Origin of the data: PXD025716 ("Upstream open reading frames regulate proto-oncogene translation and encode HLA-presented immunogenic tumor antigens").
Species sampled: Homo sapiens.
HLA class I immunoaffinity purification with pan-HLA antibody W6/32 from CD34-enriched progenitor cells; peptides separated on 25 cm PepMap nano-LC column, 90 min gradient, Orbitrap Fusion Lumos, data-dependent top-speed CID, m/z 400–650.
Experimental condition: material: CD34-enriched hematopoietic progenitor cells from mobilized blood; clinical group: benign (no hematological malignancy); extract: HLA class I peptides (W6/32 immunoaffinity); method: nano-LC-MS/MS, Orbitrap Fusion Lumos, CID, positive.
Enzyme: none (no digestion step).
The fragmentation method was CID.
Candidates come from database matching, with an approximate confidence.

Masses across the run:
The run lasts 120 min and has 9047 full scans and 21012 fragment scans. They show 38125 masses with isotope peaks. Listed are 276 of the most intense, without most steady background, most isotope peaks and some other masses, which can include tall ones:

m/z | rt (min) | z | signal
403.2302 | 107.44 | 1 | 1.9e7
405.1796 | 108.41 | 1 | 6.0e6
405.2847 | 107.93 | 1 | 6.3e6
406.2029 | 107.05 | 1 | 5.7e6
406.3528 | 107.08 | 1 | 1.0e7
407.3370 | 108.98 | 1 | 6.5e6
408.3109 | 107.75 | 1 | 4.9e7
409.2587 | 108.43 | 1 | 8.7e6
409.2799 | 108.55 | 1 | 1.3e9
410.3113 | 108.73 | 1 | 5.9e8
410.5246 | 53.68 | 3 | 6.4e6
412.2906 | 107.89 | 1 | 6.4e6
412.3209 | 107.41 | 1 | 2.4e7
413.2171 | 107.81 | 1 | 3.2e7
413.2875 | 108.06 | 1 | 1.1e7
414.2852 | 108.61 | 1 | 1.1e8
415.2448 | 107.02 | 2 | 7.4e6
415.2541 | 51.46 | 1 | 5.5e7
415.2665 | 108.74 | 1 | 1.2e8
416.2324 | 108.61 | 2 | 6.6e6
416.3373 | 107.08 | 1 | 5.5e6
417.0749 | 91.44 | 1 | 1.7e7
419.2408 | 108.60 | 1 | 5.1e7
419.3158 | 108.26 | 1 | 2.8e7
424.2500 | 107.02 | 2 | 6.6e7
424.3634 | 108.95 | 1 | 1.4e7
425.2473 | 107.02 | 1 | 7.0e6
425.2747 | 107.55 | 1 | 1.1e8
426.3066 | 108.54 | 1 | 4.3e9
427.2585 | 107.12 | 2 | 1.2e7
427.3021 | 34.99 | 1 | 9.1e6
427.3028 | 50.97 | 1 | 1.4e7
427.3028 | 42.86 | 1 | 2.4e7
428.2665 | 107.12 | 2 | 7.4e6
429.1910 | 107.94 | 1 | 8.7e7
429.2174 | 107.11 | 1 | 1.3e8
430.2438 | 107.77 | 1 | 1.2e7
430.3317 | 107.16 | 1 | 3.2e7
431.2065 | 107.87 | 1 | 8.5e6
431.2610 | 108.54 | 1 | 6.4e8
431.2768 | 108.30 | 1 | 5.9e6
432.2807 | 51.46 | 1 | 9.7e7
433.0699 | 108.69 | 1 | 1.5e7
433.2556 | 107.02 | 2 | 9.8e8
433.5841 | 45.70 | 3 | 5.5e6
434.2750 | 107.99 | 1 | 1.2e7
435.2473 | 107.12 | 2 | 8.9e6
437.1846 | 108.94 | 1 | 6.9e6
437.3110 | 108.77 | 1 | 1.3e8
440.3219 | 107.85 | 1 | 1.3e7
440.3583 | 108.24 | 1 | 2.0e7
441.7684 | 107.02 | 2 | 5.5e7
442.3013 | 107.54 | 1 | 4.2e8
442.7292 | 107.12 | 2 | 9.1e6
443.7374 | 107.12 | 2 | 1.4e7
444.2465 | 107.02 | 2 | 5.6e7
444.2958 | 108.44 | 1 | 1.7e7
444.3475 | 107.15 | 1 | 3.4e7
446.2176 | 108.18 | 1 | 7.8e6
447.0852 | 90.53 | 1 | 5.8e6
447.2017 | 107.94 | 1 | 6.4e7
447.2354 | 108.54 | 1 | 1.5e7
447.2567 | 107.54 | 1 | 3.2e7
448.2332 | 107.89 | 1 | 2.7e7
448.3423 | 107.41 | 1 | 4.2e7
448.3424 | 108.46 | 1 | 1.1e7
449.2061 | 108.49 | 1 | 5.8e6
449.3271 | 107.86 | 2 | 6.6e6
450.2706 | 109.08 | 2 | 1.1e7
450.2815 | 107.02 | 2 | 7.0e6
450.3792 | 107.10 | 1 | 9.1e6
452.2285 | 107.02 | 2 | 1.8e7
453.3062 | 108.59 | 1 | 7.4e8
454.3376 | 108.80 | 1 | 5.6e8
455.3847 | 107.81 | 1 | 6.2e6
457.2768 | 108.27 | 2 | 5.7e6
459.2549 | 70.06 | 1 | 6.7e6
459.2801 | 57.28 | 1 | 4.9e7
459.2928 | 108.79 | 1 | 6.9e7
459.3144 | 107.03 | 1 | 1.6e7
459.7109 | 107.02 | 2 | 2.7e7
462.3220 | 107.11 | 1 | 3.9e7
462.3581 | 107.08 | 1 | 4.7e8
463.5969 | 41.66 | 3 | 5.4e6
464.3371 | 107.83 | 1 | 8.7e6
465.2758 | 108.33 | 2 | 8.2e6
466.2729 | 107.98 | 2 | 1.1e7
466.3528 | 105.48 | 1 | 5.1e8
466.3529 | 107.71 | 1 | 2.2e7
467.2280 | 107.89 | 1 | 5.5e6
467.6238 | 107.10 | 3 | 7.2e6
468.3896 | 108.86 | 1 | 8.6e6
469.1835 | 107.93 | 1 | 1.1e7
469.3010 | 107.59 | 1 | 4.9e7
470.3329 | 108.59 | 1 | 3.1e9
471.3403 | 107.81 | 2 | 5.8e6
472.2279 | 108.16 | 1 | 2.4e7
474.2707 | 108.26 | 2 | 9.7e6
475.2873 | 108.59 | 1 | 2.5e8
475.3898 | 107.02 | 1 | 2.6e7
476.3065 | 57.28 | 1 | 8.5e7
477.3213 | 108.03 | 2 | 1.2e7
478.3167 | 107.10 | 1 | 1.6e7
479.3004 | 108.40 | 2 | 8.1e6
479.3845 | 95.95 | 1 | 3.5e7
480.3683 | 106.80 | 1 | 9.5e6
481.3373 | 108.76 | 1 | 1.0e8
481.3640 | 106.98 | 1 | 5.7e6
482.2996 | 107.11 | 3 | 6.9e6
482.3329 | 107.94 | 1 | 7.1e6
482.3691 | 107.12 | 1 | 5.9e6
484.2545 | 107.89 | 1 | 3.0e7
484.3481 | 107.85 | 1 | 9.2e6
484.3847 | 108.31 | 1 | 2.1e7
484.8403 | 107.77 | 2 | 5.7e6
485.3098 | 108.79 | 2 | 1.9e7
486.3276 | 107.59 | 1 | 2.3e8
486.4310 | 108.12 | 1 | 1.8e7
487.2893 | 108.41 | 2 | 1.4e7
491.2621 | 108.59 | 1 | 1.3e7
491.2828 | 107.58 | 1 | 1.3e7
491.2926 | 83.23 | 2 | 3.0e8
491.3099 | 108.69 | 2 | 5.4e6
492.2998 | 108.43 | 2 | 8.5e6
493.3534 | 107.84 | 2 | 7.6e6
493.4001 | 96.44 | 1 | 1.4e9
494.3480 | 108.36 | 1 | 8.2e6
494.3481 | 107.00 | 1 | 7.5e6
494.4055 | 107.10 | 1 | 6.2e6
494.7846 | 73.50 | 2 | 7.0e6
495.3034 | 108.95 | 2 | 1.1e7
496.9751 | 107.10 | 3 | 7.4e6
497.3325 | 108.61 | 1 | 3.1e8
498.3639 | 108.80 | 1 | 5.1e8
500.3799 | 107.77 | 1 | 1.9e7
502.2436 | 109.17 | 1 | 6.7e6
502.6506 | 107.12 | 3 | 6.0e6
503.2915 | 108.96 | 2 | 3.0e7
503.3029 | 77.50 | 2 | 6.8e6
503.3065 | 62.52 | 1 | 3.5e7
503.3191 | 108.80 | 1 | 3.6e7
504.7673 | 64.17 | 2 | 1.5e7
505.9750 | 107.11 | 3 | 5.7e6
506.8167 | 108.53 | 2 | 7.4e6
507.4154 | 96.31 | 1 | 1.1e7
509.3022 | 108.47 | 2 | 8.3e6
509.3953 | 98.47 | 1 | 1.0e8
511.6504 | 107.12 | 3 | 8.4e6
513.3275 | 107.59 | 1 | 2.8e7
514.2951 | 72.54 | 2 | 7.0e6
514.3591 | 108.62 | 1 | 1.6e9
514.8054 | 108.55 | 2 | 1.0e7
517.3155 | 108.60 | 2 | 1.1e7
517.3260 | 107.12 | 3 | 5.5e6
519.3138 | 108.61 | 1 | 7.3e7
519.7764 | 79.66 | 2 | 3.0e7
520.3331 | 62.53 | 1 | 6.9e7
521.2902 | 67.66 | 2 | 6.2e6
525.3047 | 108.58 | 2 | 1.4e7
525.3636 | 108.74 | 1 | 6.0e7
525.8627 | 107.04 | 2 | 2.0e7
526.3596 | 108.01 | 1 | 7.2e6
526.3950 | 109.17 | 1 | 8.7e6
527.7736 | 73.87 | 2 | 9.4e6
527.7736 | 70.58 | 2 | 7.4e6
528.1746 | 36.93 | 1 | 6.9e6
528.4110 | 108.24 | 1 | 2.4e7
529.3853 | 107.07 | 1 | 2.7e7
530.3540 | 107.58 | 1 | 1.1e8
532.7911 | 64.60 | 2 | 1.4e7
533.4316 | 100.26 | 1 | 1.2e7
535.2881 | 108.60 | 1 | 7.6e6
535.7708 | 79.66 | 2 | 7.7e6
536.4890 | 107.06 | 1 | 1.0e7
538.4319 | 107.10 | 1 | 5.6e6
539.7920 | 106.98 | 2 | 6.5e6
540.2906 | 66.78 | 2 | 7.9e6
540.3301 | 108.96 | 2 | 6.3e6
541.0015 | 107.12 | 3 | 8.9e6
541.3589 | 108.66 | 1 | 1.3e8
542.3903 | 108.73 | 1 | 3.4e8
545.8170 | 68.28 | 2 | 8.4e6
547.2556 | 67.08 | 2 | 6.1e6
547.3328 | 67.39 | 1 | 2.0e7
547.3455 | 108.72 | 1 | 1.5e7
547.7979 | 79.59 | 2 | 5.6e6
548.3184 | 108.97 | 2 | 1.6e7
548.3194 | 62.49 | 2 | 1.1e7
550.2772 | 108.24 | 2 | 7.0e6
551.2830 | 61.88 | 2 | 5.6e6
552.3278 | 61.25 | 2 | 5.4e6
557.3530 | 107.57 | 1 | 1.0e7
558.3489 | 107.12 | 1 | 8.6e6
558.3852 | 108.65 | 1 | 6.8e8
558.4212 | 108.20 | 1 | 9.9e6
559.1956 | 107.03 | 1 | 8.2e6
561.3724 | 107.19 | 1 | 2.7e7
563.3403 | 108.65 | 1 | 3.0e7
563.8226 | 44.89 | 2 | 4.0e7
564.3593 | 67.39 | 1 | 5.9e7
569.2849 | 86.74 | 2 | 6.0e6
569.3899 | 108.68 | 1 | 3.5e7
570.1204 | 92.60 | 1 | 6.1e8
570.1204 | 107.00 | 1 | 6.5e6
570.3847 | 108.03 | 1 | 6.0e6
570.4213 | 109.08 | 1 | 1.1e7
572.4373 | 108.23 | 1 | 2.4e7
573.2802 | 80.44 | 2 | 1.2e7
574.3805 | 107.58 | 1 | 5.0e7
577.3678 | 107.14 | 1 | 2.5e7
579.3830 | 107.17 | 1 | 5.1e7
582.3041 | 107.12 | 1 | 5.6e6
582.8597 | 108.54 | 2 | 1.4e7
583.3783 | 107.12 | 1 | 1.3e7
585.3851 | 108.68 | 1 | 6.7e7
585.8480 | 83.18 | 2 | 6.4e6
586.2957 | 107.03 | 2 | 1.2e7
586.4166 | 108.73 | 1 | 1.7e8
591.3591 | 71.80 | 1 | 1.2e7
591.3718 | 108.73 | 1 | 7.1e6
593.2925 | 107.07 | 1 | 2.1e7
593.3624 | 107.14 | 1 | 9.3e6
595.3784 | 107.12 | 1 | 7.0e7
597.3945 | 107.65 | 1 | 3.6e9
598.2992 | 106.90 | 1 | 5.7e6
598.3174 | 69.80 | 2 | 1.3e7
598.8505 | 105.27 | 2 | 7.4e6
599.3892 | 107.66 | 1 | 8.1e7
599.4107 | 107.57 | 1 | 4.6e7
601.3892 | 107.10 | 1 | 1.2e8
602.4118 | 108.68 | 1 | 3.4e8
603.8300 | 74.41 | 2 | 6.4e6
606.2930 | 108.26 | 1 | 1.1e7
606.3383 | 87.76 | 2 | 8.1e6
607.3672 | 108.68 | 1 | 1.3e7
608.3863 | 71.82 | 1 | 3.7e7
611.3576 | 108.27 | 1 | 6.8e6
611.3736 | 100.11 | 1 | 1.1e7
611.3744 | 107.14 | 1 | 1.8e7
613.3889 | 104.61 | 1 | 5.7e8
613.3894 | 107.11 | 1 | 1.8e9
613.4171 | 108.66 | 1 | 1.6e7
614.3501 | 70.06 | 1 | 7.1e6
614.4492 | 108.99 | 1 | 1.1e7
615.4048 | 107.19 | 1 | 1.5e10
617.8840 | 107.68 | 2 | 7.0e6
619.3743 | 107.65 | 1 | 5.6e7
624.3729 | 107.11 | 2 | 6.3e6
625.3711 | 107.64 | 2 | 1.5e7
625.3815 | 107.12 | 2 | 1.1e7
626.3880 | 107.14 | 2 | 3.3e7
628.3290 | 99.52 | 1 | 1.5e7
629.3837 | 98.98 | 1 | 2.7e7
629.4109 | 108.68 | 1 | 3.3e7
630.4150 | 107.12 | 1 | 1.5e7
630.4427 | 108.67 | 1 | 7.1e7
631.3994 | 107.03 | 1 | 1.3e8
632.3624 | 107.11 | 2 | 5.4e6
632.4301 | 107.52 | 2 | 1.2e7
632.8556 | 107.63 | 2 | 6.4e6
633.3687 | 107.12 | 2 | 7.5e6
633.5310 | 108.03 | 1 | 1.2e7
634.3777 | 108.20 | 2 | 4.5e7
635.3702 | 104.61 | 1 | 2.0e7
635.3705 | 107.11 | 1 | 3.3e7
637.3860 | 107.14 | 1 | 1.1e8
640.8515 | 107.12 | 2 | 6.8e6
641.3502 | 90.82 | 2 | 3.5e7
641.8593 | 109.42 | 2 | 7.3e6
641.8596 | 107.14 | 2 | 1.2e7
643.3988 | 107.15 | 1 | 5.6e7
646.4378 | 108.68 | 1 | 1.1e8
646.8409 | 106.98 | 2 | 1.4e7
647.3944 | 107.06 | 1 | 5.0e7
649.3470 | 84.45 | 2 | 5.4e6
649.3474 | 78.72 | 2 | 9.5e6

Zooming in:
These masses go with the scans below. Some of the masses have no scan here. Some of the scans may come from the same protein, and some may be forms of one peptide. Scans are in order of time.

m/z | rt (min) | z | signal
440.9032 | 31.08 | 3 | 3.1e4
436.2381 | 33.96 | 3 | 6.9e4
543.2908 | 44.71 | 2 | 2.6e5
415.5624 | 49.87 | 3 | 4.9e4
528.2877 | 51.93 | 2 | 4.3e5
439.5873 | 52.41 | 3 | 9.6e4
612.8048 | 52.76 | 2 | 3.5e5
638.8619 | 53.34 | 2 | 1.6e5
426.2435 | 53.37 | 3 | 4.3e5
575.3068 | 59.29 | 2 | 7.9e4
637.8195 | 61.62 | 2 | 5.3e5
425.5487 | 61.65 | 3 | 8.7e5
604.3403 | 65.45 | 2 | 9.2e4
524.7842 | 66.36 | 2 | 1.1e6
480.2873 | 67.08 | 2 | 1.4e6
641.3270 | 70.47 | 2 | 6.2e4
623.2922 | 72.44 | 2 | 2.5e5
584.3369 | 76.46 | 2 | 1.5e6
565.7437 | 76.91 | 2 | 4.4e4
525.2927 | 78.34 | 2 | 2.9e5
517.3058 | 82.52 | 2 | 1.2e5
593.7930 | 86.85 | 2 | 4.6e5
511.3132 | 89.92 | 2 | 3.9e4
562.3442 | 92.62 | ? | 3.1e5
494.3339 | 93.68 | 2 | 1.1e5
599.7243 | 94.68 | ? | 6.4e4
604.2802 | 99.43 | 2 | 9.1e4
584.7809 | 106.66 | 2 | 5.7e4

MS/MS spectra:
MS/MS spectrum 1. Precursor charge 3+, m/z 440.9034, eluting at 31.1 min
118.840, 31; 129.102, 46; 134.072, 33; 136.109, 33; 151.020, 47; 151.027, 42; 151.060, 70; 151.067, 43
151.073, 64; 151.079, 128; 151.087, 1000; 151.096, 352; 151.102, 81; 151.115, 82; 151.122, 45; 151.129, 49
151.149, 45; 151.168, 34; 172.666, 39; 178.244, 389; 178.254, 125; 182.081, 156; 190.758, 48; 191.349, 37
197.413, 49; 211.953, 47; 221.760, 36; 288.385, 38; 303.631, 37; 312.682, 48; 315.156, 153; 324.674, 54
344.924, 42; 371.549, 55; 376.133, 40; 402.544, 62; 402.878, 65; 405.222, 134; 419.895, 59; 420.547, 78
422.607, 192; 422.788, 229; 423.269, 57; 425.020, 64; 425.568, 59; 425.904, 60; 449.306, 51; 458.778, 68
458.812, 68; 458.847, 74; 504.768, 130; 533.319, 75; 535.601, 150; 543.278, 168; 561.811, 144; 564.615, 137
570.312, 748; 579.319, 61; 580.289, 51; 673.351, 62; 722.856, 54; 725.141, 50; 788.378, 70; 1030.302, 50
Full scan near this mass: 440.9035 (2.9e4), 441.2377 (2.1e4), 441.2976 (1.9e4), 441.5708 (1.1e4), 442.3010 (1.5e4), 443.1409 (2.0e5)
Candidate peptides:
1. RTFKDSKYLY (confidence 0.90)
Protein: cGMP-dependent protein kinase 1 (PRKG1, Q13976)
Explained peaks: 182.081 (y1); 673.351 (y5); 788.378 (y6); 405.222 (b3); 533.319 (b4); 324.674 (b5++); 570.312 (b9++); 504.768 (b8-H2O++)

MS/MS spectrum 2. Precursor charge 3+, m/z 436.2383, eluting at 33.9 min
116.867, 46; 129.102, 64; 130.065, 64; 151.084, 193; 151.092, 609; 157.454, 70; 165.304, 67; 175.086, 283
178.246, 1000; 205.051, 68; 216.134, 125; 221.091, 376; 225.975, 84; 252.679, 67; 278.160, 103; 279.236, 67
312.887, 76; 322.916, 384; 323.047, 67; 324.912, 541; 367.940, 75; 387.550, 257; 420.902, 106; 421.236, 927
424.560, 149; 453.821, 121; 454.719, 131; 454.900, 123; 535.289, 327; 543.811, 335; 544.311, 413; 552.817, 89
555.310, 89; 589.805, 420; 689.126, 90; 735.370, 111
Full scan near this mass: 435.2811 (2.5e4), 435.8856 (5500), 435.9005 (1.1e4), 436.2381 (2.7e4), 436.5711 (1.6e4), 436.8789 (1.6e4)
Candidate peptides: not identified

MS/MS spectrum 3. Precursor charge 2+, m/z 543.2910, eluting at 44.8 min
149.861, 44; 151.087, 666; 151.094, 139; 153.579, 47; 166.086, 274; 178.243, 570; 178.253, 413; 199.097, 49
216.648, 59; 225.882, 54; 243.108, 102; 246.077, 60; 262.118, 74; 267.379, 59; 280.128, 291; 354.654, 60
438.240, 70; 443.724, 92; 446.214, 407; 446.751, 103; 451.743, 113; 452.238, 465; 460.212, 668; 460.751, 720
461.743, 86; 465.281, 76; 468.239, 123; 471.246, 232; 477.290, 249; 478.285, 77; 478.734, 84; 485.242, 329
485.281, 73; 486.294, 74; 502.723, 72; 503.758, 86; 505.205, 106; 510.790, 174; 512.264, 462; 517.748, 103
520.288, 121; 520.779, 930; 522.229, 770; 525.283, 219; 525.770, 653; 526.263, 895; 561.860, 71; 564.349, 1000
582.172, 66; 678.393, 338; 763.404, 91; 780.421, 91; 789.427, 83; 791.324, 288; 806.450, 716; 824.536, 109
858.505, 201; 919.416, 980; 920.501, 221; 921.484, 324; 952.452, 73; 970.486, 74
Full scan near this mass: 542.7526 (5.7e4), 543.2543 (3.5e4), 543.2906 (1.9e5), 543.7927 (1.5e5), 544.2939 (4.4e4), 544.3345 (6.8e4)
Candidate peptides:
1. ITHIVNQNF (confidence 0.99)
Protein: Structural maintenance of chromosomes protein 4 (SMC4, Q9NTJ3)
Explained peaks: 166.086 (y1); 280.128 (y2); 522.229 (y4); 465.281 (b4); 564.349 (b5); 678.393 (b6); 806.450 (b7); 920.501 (b8); 460.751 (b8++); 262.118 (y2-H2O); 505.205 (y4-NH3); 789.427 (b7-NH3); 451.743 (b8-H2O++); 452.238 (b8-NH3++)

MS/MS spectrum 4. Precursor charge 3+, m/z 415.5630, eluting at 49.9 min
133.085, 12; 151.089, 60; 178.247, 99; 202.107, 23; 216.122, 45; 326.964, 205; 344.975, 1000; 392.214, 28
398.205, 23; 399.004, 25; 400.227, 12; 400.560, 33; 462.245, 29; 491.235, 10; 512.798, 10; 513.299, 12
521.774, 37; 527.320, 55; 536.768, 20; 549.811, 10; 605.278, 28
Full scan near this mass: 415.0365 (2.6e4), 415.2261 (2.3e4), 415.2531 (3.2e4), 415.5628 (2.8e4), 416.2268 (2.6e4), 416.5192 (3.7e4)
Candidate peptides: no confident match

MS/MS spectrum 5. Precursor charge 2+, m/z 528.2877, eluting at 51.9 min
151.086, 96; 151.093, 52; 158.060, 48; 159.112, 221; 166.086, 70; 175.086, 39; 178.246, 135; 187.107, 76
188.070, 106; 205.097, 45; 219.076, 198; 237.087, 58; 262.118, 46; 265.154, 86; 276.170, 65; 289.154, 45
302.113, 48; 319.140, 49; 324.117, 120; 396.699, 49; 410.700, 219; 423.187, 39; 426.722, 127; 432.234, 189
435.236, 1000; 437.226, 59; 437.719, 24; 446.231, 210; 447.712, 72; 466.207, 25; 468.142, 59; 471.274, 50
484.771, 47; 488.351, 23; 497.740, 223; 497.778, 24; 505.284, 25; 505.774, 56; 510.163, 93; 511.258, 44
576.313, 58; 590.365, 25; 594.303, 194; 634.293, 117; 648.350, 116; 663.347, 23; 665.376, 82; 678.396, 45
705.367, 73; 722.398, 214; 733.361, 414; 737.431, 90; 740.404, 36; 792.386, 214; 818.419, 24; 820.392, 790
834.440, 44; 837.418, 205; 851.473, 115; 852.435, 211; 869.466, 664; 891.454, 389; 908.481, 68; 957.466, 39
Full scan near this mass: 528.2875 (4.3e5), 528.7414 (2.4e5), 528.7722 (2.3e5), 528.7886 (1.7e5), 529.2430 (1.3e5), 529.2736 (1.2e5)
Candidate peptides:
1. SVFKKFNW (confidence 0.99)
Protein: SWI/SNF-related matrix-associated actin-dependent regulator of chromatin subfamily A member 5 (SMARCA5, O60264)
Explained peaks: 205.097 (y1); 319.140 (y2); 466.207 (y3); 594.303 (y4); 722.398 (y5); 869.466 (y6); 435.236 (y6++); 484.771 (y7++); 187.107 (b2); 590.365 (b5); 737.431 (b6); 851.473 (b7); 302.113 (y2-NH3); 705.367 (y5-NH3); 852.435 (y6-NH3); 426.722 (y6-NH3++); 159.112 (a2)

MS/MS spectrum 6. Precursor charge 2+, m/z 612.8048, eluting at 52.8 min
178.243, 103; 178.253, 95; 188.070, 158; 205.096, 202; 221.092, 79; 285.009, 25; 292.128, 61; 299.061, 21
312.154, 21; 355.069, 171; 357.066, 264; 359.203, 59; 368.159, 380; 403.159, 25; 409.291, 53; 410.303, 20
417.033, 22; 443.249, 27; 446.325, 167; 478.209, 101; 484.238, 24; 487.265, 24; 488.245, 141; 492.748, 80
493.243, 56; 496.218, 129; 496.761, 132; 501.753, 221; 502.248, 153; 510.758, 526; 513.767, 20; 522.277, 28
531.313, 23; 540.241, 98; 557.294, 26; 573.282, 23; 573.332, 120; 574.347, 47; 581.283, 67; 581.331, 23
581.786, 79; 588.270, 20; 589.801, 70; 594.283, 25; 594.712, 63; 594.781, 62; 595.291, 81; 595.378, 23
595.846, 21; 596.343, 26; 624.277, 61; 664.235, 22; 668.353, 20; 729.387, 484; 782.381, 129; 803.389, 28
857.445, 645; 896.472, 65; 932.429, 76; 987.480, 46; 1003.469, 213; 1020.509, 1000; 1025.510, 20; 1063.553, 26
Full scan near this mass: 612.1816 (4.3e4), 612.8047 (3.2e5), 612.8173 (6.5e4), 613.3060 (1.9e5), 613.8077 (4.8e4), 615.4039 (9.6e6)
Candidate peptides:
1. TTRELQQYW (confidence 0.99)
Protein: Sorting nexin-20 (SNX20, Q7Z614)
Explained peaks: 205.096 (y1); 368.159 (y2); 496.218 (y3); 624.277 (y4); 359.203 (b3); 488.245 (b4); 729.387 (b6); 857.445 (b7); 1020.509 (b8); 510.758 (b8++); 478.209 (y3-H2O); 501.753 (b8-H2O++); 502.248 (b8-NH3++); 292.128 (QY internal)

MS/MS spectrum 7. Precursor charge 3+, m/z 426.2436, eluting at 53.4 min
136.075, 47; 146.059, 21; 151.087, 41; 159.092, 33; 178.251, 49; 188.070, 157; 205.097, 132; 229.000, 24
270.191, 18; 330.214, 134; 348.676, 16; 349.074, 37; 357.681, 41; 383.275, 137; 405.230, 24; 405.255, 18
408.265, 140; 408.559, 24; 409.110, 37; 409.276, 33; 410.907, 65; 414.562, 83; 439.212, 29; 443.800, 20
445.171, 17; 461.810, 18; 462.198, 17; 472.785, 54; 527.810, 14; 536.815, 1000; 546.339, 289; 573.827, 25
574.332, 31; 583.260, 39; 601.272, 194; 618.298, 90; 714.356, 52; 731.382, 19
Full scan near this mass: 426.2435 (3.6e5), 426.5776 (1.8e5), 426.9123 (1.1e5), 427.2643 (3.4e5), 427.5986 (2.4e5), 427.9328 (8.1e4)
Candidate peptides:
1. RIIYIREQW (confidence 0.99)
Protein: Spectrin beta chain, non-erythrocytic 1 (SPTBN1, Q01082)
Explained peaks: 205.097 (y1); 462.198 (y3); 618.298 (y4); 731.382 (y5); 270.191 (b2); 383.275 (b3); 546.339 (b4); 330.214 (b5++); 408.265 (b6++); 472.785 (b7++); 536.815 (b8++); 445.171 (y3-NH3); 601.272 (y4-NH3); 714.356 (y5-NH3); 357.681 (y5-NH3++); 439.212 (y6-NH3++); 527.810 (b8-H2O++); 136.075 (imm. Y); 159.092 (imm. W)

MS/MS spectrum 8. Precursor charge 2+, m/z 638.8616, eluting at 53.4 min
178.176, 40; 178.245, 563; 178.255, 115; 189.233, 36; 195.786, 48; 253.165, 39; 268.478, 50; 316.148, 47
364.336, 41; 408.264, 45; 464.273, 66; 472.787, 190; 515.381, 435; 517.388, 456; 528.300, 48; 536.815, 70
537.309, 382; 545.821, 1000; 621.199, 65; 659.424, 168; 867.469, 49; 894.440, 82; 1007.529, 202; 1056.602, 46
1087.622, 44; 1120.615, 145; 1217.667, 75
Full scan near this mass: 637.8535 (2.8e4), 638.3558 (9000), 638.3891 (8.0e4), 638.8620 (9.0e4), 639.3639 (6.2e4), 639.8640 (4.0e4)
The same neutral mass as scan 7, in a different charge state and at about the same time. Shared peaks include scan 7's b6++, b7++ and b8++.
Candidate peptides:
1. RIIYIREQW (confidence 0.99)
Protein: Spectrin beta chain, non-erythrocytic 1 (SPTBN1, Q01082)
Explained peaks: 894.440 (y6); 1007.529 (y7); 1120.615 (y8); 659.424 (b5); 408.264 (b6++); 472.787 (b7++); 536.815 (b8++); 253.165 (b2-NH3); 464.273 (b7-NH3++); 528.300 (b8-NH3++)

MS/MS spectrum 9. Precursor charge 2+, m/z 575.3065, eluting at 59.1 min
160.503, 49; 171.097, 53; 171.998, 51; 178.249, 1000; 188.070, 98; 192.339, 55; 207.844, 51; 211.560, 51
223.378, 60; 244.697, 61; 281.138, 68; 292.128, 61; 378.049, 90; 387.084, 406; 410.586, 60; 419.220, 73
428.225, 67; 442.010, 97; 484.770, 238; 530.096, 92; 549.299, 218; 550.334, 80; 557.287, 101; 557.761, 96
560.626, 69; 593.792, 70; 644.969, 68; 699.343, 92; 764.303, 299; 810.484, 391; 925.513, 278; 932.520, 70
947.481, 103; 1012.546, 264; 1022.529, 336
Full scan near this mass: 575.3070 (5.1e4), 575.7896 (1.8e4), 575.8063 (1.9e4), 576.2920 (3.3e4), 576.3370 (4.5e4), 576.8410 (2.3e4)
Candidate peptides:
1. HSDFIVRLY (confidence 0.99)
Protein: cGMP-dependent protein kinase 1 (PRKG1, Q13976)
Explained peaks: 550.334 (y4); 810.484 (y6); 925.513 (y7); 1012.546 (y8); 699.343 (b6); 428.225 (b7++); 484.770 (b8++); 419.220 (b7-H2O++)

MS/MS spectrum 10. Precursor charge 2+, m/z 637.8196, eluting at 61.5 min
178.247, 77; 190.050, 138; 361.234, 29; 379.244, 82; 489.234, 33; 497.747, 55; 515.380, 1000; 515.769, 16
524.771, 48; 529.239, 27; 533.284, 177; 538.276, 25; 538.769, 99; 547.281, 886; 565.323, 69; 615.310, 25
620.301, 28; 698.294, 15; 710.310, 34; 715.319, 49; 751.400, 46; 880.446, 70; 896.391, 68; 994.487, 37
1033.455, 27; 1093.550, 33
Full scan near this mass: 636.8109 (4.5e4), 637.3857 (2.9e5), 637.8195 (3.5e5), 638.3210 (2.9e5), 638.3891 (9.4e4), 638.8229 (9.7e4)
Candidate peptides:
1. KIHWWENVY (confidence 0.99)
Protein: Protein arginine N-methyltransferase 1 (PRMT1, Q99873) (or a close relative)
Explained peaks: 710.310 (y5); 896.391 (y6); 1033.455 (y7); 379.244 (b3); 565.323 (b4); 751.400 (b5); 880.446 (b6); 994.487 (b7); 497.747 (b7++); 1093.550 (b8); 547.281 (b8++); 361.234 (b3-H2O); 489.234 (b7-NH3++); 538.276 (b8-H2O++); 538.769 (b8-NH3++); 529.239 (WENV internal)

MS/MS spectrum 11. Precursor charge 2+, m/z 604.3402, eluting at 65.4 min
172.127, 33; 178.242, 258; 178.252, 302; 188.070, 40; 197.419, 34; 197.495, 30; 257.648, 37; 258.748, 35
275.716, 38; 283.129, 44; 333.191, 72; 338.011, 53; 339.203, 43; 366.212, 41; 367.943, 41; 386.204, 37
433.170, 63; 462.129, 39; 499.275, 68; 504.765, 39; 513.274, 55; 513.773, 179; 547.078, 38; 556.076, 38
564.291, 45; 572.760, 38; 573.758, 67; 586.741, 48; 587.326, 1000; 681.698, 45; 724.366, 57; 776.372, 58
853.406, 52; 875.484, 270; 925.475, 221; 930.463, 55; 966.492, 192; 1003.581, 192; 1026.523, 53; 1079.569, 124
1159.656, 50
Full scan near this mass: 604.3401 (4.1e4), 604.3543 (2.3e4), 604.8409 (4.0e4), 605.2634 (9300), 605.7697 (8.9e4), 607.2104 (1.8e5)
Candidate peptides:
1. KILEYLDKW (confidence 0.99)
Protein: SCY1-like protein 2 (SCYL2, Q6P3W7)
Explained peaks: 333.191 (y2); 724.366 (y5); 853.406 (y6); 966.492 (y7); 1079.569 (y8); 875.484 (b7); 1003.581 (b8)

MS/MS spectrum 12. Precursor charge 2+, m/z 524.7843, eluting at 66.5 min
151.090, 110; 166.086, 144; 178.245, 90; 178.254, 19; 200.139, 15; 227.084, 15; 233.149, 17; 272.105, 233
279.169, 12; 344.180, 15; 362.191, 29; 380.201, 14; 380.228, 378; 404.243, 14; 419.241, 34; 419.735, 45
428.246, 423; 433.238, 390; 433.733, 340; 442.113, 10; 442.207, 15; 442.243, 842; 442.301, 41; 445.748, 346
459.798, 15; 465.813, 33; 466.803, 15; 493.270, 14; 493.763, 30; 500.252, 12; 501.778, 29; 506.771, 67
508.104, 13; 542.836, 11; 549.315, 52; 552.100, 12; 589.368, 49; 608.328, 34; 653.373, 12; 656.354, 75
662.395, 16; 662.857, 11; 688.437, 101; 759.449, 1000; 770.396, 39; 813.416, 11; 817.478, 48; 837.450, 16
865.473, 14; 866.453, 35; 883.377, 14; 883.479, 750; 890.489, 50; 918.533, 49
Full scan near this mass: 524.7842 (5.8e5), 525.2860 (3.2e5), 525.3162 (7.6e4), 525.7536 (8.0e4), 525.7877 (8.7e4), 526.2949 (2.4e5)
Candidate peptides:
1. GTMPLRNIF (confidence 0.99)
Protein: Very-long-chain enoyl-CoA reductase (TECR, Q9NZ01)
Explained peaks: 166.086 (y1); 279.169 (y2); 549.315 (y4); 662.395 (y5); 759.449 (y6); 380.228 (y6++); 890.489 (y7); 445.748 (y7++); 500.252 (b5); 656.354 (b6); 770.396 (b7); 883.479 (b8); 442.243 (b8++); 272.105 (b3-H2O); 865.473 (b8-H2O); 866.453 (b8-NH3); 433.238 (b8-H2O++); 433.733 (b8-NH3++)

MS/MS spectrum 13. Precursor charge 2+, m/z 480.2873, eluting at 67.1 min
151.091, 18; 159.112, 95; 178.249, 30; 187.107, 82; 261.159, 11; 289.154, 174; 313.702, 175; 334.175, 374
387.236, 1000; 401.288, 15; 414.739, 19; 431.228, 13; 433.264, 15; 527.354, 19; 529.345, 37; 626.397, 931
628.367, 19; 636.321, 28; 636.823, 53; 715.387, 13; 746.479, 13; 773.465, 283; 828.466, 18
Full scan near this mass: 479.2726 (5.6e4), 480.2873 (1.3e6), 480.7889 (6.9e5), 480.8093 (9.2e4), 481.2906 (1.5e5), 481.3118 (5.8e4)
Candidate peptides:
1. SVFPGARLL (confidence 0.99)
Protein: Histone-arginine methyltransferase CARM1 (CARM1, Q86X55)
Explained peaks: 401.288 (y3); 529.345 (y5); 626.397 (y6); 313.702 (y6++); 773.465 (y7); 387.236 (y7++); 187.107 (b2); 334.175 (b3); 431.228 (b4); 715.387 (b7); 828.466 (b8); 414.739 (b8++); 159.112 (a2)

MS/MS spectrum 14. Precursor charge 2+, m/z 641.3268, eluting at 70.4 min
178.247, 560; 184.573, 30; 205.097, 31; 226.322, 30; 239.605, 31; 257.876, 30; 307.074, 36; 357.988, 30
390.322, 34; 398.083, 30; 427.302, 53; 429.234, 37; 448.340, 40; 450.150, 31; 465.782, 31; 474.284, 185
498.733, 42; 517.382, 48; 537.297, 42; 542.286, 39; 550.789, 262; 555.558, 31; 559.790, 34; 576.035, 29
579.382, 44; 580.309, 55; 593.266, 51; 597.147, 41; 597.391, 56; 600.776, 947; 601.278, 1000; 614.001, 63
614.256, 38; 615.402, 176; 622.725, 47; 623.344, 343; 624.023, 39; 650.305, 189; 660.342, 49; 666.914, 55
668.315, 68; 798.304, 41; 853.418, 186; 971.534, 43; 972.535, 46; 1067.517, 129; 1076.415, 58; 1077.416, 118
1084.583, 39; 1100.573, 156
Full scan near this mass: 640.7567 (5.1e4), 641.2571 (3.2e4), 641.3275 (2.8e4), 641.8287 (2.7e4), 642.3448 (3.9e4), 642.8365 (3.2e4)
Candidate peptides:
1. ITDVSWRLEY (confidence 0.98)
Protein: COMM domain-containing protein 3 (COMMD3, Q9UBI1)
Explained peaks: 580.309 (y4); 853.418 (y6); 1067.517 (y8); 429.234 (b4); 971.534 (b8); 1100.573 (b9); 550.789 (b9++); 972.535 (b8 M+1)

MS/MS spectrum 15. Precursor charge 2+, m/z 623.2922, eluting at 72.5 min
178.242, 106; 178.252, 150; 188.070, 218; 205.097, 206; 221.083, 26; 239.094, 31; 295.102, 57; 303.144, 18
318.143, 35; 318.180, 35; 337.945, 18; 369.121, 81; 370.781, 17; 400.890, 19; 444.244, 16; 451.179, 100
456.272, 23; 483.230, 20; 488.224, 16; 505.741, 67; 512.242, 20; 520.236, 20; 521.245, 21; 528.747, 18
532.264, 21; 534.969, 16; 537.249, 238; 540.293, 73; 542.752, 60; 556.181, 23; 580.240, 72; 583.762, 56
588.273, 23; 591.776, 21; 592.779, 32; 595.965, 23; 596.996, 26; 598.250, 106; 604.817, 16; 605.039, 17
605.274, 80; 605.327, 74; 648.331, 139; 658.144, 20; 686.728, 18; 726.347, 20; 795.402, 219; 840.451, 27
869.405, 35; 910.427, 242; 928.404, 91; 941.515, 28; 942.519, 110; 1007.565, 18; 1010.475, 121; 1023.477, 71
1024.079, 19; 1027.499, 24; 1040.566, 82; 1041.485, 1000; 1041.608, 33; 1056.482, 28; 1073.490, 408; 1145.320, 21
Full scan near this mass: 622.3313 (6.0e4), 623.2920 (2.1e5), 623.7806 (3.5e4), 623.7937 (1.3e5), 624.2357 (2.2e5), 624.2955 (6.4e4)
Candidate peptides:
1. ATYDFKSDLW (confidence 0.99)
Protein: TRAF2 and NCK-interacting protein kinase (TNIK, Q9UKE5)
Explained peaks: 205.097 (y1); 318.180 (y2); 520.236 (y4); 648.331 (y5); 795.402 (y6); 910.427 (y7); 1073.490 (y8); 537.249 (y8++); 451.179 (b4); 598.250 (b5); 726.347 (b6); 928.404 (b8); 1041.485 (b9); 521.245 (b9++); 318.143 (b3-H2O); 580.240 (b5-H2O); 1023.477 (b9-H2O); 512.242 (b9-H2O++); 444.244 (KSDL internal)

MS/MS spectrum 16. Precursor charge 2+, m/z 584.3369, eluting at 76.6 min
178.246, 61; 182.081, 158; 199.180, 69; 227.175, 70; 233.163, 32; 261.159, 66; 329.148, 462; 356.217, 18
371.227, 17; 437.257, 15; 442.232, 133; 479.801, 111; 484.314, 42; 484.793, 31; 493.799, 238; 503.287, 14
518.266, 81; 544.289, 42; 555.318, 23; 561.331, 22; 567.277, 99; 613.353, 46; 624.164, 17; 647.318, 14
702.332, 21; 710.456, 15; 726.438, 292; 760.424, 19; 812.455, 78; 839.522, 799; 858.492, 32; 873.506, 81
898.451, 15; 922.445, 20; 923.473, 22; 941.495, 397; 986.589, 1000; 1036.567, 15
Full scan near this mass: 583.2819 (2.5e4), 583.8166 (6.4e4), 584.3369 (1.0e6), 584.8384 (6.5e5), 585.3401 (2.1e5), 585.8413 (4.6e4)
Candidate peptides:
1. LLEKEILFY (confidence 0.99)
Protein: SWI/SNF-related matrix-associated actin-dependent regulator of chromatin subfamily A member 5 (SMARCA5, O60264)
Explained peaks: 182.081 (y1); 329.148 (y2); 442.232 (y3); 555.318 (y4); 812.455 (y6); 941.495 (y7); 227.175 (b2); 356.217 (b3); 484.314 (b4); 613.353 (b5); 726.438 (b6); 839.522 (b7); 986.589 (b8); 493.799 (b8++); 1036.567 (y8-H2O); 484.793 (b8-H2O++); 199.180 (a2); 233.163 (LF-CO internal); 261.159 (LF internal); 371.227 (LEK internal); 503.287 (EILF internal)

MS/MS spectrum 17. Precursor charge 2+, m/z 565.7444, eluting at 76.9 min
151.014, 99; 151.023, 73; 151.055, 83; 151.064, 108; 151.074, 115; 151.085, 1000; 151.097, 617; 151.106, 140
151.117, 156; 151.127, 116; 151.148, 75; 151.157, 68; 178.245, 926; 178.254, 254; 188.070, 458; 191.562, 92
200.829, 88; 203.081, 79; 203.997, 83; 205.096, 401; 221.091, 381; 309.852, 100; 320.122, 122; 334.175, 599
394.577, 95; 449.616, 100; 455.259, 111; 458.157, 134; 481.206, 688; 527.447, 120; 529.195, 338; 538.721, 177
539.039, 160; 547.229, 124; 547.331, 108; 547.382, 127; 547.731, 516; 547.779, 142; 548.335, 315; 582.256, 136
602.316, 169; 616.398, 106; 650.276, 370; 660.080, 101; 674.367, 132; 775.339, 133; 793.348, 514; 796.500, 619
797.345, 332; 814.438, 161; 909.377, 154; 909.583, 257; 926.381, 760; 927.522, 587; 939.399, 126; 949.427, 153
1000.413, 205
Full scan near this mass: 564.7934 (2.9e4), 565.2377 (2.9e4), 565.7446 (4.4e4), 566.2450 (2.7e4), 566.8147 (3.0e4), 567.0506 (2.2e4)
Candidate peptides:
1. SSYPNTFEW (confidence 0.99)
Protein: Mitotic checkpoint serine/threonine-protein kinase BUB1 (BUB1, O43683)
Explained peaks: 205.096 (y1); 481.206 (y3); 582.256 (y4); 793.348 (y6); 650.276 (b6); 797.345 (b7); 926.381 (b8); 775.339 (y6-H2O); 320.122 (b3-H2O)
Another precursor seems to contribute: YIDPIAM[Oxidation]EY, charge 2, m/z 565.76; its peaks: 458.157 (y3); 529.195 (y4); 602.316 (b5); 949.427 (b8)

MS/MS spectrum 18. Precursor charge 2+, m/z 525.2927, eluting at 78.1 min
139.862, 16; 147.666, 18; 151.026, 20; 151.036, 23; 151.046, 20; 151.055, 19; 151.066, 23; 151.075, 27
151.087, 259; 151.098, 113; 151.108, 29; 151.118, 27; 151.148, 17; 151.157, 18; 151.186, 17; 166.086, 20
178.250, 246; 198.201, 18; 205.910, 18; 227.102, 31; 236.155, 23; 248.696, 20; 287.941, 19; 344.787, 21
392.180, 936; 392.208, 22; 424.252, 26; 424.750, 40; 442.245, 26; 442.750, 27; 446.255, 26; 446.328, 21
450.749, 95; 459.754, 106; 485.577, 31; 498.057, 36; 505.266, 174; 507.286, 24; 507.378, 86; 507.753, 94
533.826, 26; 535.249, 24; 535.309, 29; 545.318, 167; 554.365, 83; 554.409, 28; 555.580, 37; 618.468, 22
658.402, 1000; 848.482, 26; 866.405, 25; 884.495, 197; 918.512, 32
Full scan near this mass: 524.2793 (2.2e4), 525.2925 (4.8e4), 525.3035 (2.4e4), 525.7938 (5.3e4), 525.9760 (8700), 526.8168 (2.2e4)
Candidate peptides:
1. RAAFVLPEF (confidence 0.99)
Protein: Spermidine synthase (SRM, P19623)
Explained peaks: 166.086 (y1); 392.180 (y3); 505.266 (y4); 545.318 (b5); 658.402 (b6); 884.495 (b8); 442.750 (b8++); 227.102 (PE internal)

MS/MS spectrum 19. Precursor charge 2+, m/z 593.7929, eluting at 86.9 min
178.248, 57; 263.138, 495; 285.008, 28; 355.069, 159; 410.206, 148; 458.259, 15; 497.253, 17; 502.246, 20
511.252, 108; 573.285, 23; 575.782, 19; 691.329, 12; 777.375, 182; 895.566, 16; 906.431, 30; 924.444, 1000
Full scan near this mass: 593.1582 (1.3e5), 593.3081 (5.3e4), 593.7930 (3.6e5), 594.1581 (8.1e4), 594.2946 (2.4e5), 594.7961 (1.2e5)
Candidate peptides:
1. KTLDDGFFPF (confidence 0.99)
Protein: YLP motif-containing protein 1 (YLPM1, P49750)
Explained peaks: 263.138 (y2); 410.206 (y3); 458.259 (b4); 573.285 (b5); 777.375 (b7); 924.444 (b8); 511.252 (b9++); 906.431 (b8-H2O); 502.246 (b9-H2O++)

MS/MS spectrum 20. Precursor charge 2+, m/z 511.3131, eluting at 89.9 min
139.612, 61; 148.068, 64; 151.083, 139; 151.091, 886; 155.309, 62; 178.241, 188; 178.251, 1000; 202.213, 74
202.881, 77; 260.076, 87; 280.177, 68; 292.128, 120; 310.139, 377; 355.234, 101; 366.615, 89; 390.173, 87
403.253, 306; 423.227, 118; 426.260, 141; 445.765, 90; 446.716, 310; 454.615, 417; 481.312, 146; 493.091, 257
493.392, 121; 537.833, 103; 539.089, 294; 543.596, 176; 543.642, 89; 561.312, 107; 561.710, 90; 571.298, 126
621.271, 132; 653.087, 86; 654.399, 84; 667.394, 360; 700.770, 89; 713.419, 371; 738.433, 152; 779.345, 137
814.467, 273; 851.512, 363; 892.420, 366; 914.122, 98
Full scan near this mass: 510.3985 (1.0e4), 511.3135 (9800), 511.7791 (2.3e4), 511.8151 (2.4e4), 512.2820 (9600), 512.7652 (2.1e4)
Candidate peptides:
1. VALAWLHVL (confidence 0.99)
Protein: SH3 domain and tetratricopeptide repeat-containing protein 1 (SH3TC1, Q8TE82)
Explained peaks: 481.312 (y4); 667.394 (y5); 738.433 (y6); 851.512 (y7); 426.260 (y7++); 355.234 (b4); 654.399 (b6); 445.765 (b8++)

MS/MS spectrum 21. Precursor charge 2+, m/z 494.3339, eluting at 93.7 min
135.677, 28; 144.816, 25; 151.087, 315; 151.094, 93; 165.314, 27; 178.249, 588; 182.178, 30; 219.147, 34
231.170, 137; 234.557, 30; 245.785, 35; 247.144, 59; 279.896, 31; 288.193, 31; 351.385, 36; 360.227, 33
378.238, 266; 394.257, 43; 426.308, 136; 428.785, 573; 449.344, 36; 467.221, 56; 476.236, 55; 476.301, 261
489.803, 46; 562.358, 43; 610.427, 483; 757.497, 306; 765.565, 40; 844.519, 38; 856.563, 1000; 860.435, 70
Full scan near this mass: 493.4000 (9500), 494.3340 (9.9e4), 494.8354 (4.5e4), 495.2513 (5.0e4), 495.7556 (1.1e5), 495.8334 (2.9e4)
Candidate peptides:
1. KLALAIFVI (confidence 0.99)
Protein: Very-long-chain enoyl-CoA reductase (TECR, Q9NZ01)
Explained peaks: 231.170 (y2); 378.238 (y3); 562.358 (y5); 426.308 (b4); 610.427 (b6); 757.497 (b7); 856.563 (b8); 428.785 (b8++); 360.227 (y3-H2O); 219.147 (FV-CO internal); 247.144 (FV internal)

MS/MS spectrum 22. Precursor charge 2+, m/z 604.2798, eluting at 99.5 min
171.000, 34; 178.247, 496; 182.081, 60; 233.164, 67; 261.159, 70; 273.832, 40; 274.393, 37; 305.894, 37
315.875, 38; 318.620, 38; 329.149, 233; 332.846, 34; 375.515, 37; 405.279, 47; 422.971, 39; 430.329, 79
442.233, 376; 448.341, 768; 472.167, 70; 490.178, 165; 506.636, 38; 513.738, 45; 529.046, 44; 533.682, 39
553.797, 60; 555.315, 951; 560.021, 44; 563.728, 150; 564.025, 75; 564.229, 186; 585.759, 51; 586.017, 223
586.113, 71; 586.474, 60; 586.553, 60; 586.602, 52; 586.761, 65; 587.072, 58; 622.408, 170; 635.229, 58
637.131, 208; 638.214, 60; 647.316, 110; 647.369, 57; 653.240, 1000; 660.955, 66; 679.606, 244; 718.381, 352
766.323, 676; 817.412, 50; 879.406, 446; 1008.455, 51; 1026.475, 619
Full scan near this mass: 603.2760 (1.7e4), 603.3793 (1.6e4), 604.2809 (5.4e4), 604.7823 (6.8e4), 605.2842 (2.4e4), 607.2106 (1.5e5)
Candidate peptides:
1. DTDSAYILFY (confidence 0.99)
Protein: Ubiquitin carboxyl-terminal hydrolase 6 (USP6, P35125) (or a close relative)
Explained peaks: 182.081 (y1); 329.149 (y2); 442.233 (y3); 555.315 (y4); 718.381 (y5); 490.178 (b5); 653.240 (b6); 766.323 (b7); 879.406 (b8); 1026.475 (b9); 472.167 (b5-H2O); 635.229 (b6-H2O); 233.164 (LF-CO internal); 261.159 (LF internal)

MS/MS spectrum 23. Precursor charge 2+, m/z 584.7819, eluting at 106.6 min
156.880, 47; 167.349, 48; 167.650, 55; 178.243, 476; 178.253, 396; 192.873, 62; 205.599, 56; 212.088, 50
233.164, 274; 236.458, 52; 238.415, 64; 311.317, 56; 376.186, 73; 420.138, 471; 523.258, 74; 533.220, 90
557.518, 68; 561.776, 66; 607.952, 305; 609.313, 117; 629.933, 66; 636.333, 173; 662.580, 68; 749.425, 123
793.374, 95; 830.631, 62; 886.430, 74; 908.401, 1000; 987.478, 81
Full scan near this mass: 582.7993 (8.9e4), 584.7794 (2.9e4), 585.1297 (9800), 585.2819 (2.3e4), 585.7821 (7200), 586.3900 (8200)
Candidate peptides:
1. FLDFITYSY (confidence 0.98)
Protein: V-type proton ATPase subunit d 1 (ATP6V0D1, P61421)
Explained peaks: 533.220 (y4); 793.374 (y6); 908.401 (y7); 376.186 (b3); 523.258 (b4); 636.333 (b5); 987.478 (b8); 233.164 (a2)

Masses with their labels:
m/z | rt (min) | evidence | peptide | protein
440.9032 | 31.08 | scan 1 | RTFKDSKYLY | PRKG1
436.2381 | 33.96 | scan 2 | unknown | -
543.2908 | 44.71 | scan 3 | ITHIVNQNF | SMC4
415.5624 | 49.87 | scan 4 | unknown | -
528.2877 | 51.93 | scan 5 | SVFKKFNW | SMARCA5
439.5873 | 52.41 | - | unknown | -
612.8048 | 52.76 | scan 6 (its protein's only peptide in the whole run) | TTRELQQYW | SNX20 (rests on one peptide)
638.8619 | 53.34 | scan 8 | RIIYIREQW | SPTBN1
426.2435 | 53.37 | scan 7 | RIIYIREQW | SPTBN1
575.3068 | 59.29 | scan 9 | HSDFIVRLY | PRKG1
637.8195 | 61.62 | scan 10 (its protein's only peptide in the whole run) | KIHWWENVY | PRMT1 (or a close relative) (rests on one peptide)
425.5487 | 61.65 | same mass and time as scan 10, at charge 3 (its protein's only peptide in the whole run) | KIHWWENVY | PRMT1 (or a close relative) (rests on one peptide)
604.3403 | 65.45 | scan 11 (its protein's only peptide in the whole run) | KILEYLDKW | SCYL2 (rests on one peptide)
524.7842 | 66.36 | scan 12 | GTMPLRNIF | TECR
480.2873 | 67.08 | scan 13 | SVFPGARLL | CARM1
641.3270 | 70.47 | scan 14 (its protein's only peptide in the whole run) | ITDVSWRLEY | COMMD3 (rests on one peptide)
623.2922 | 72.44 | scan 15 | ATYDFKSDLW | TNIK
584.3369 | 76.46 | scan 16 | LLEKEILFY | SMARCA5
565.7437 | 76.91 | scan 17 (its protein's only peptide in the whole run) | SSYPNTFEW | BUB1 (rests on one peptide)
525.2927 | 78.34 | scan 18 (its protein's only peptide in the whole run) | RAAFVLPEF | SRM (rests on one peptide)
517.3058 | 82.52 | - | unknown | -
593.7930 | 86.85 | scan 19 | KTLDDGFFPF | YLPM1
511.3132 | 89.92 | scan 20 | VALAWLHVL | SH3TC1
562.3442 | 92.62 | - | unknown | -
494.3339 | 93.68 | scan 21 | KLALAIFVI | TECR
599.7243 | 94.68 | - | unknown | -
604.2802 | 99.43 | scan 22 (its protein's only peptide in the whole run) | DTDSAYILFY | USP6 (or a close relative) (rests on one peptide)
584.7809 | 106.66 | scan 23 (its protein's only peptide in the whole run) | FLDFITYSY | ATP6V0D1 (rests on one peptide)

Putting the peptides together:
- Scans 1 and 9: 2 peptides of cGMP-dependent protein kinase 1 (PRKG1, Q13976). These scans cover residues 417-435 of its 671 residues.
- Scans 5 and 16: 2 peptides of SWI/SNF-related matrix-associated actin-dependent regulator of chromatin subfamily A member 5 (SMARCA5, O60264). These scans cover residues 295-302 and 784-792 of its 1052 residues.
- Scans 12 and 21: 2 peptides of Very-long-chain enoyl-CoA reductase (TECR, Q9NZ01). These scans cover residues 154-162 and 195-203 of its 308 residues.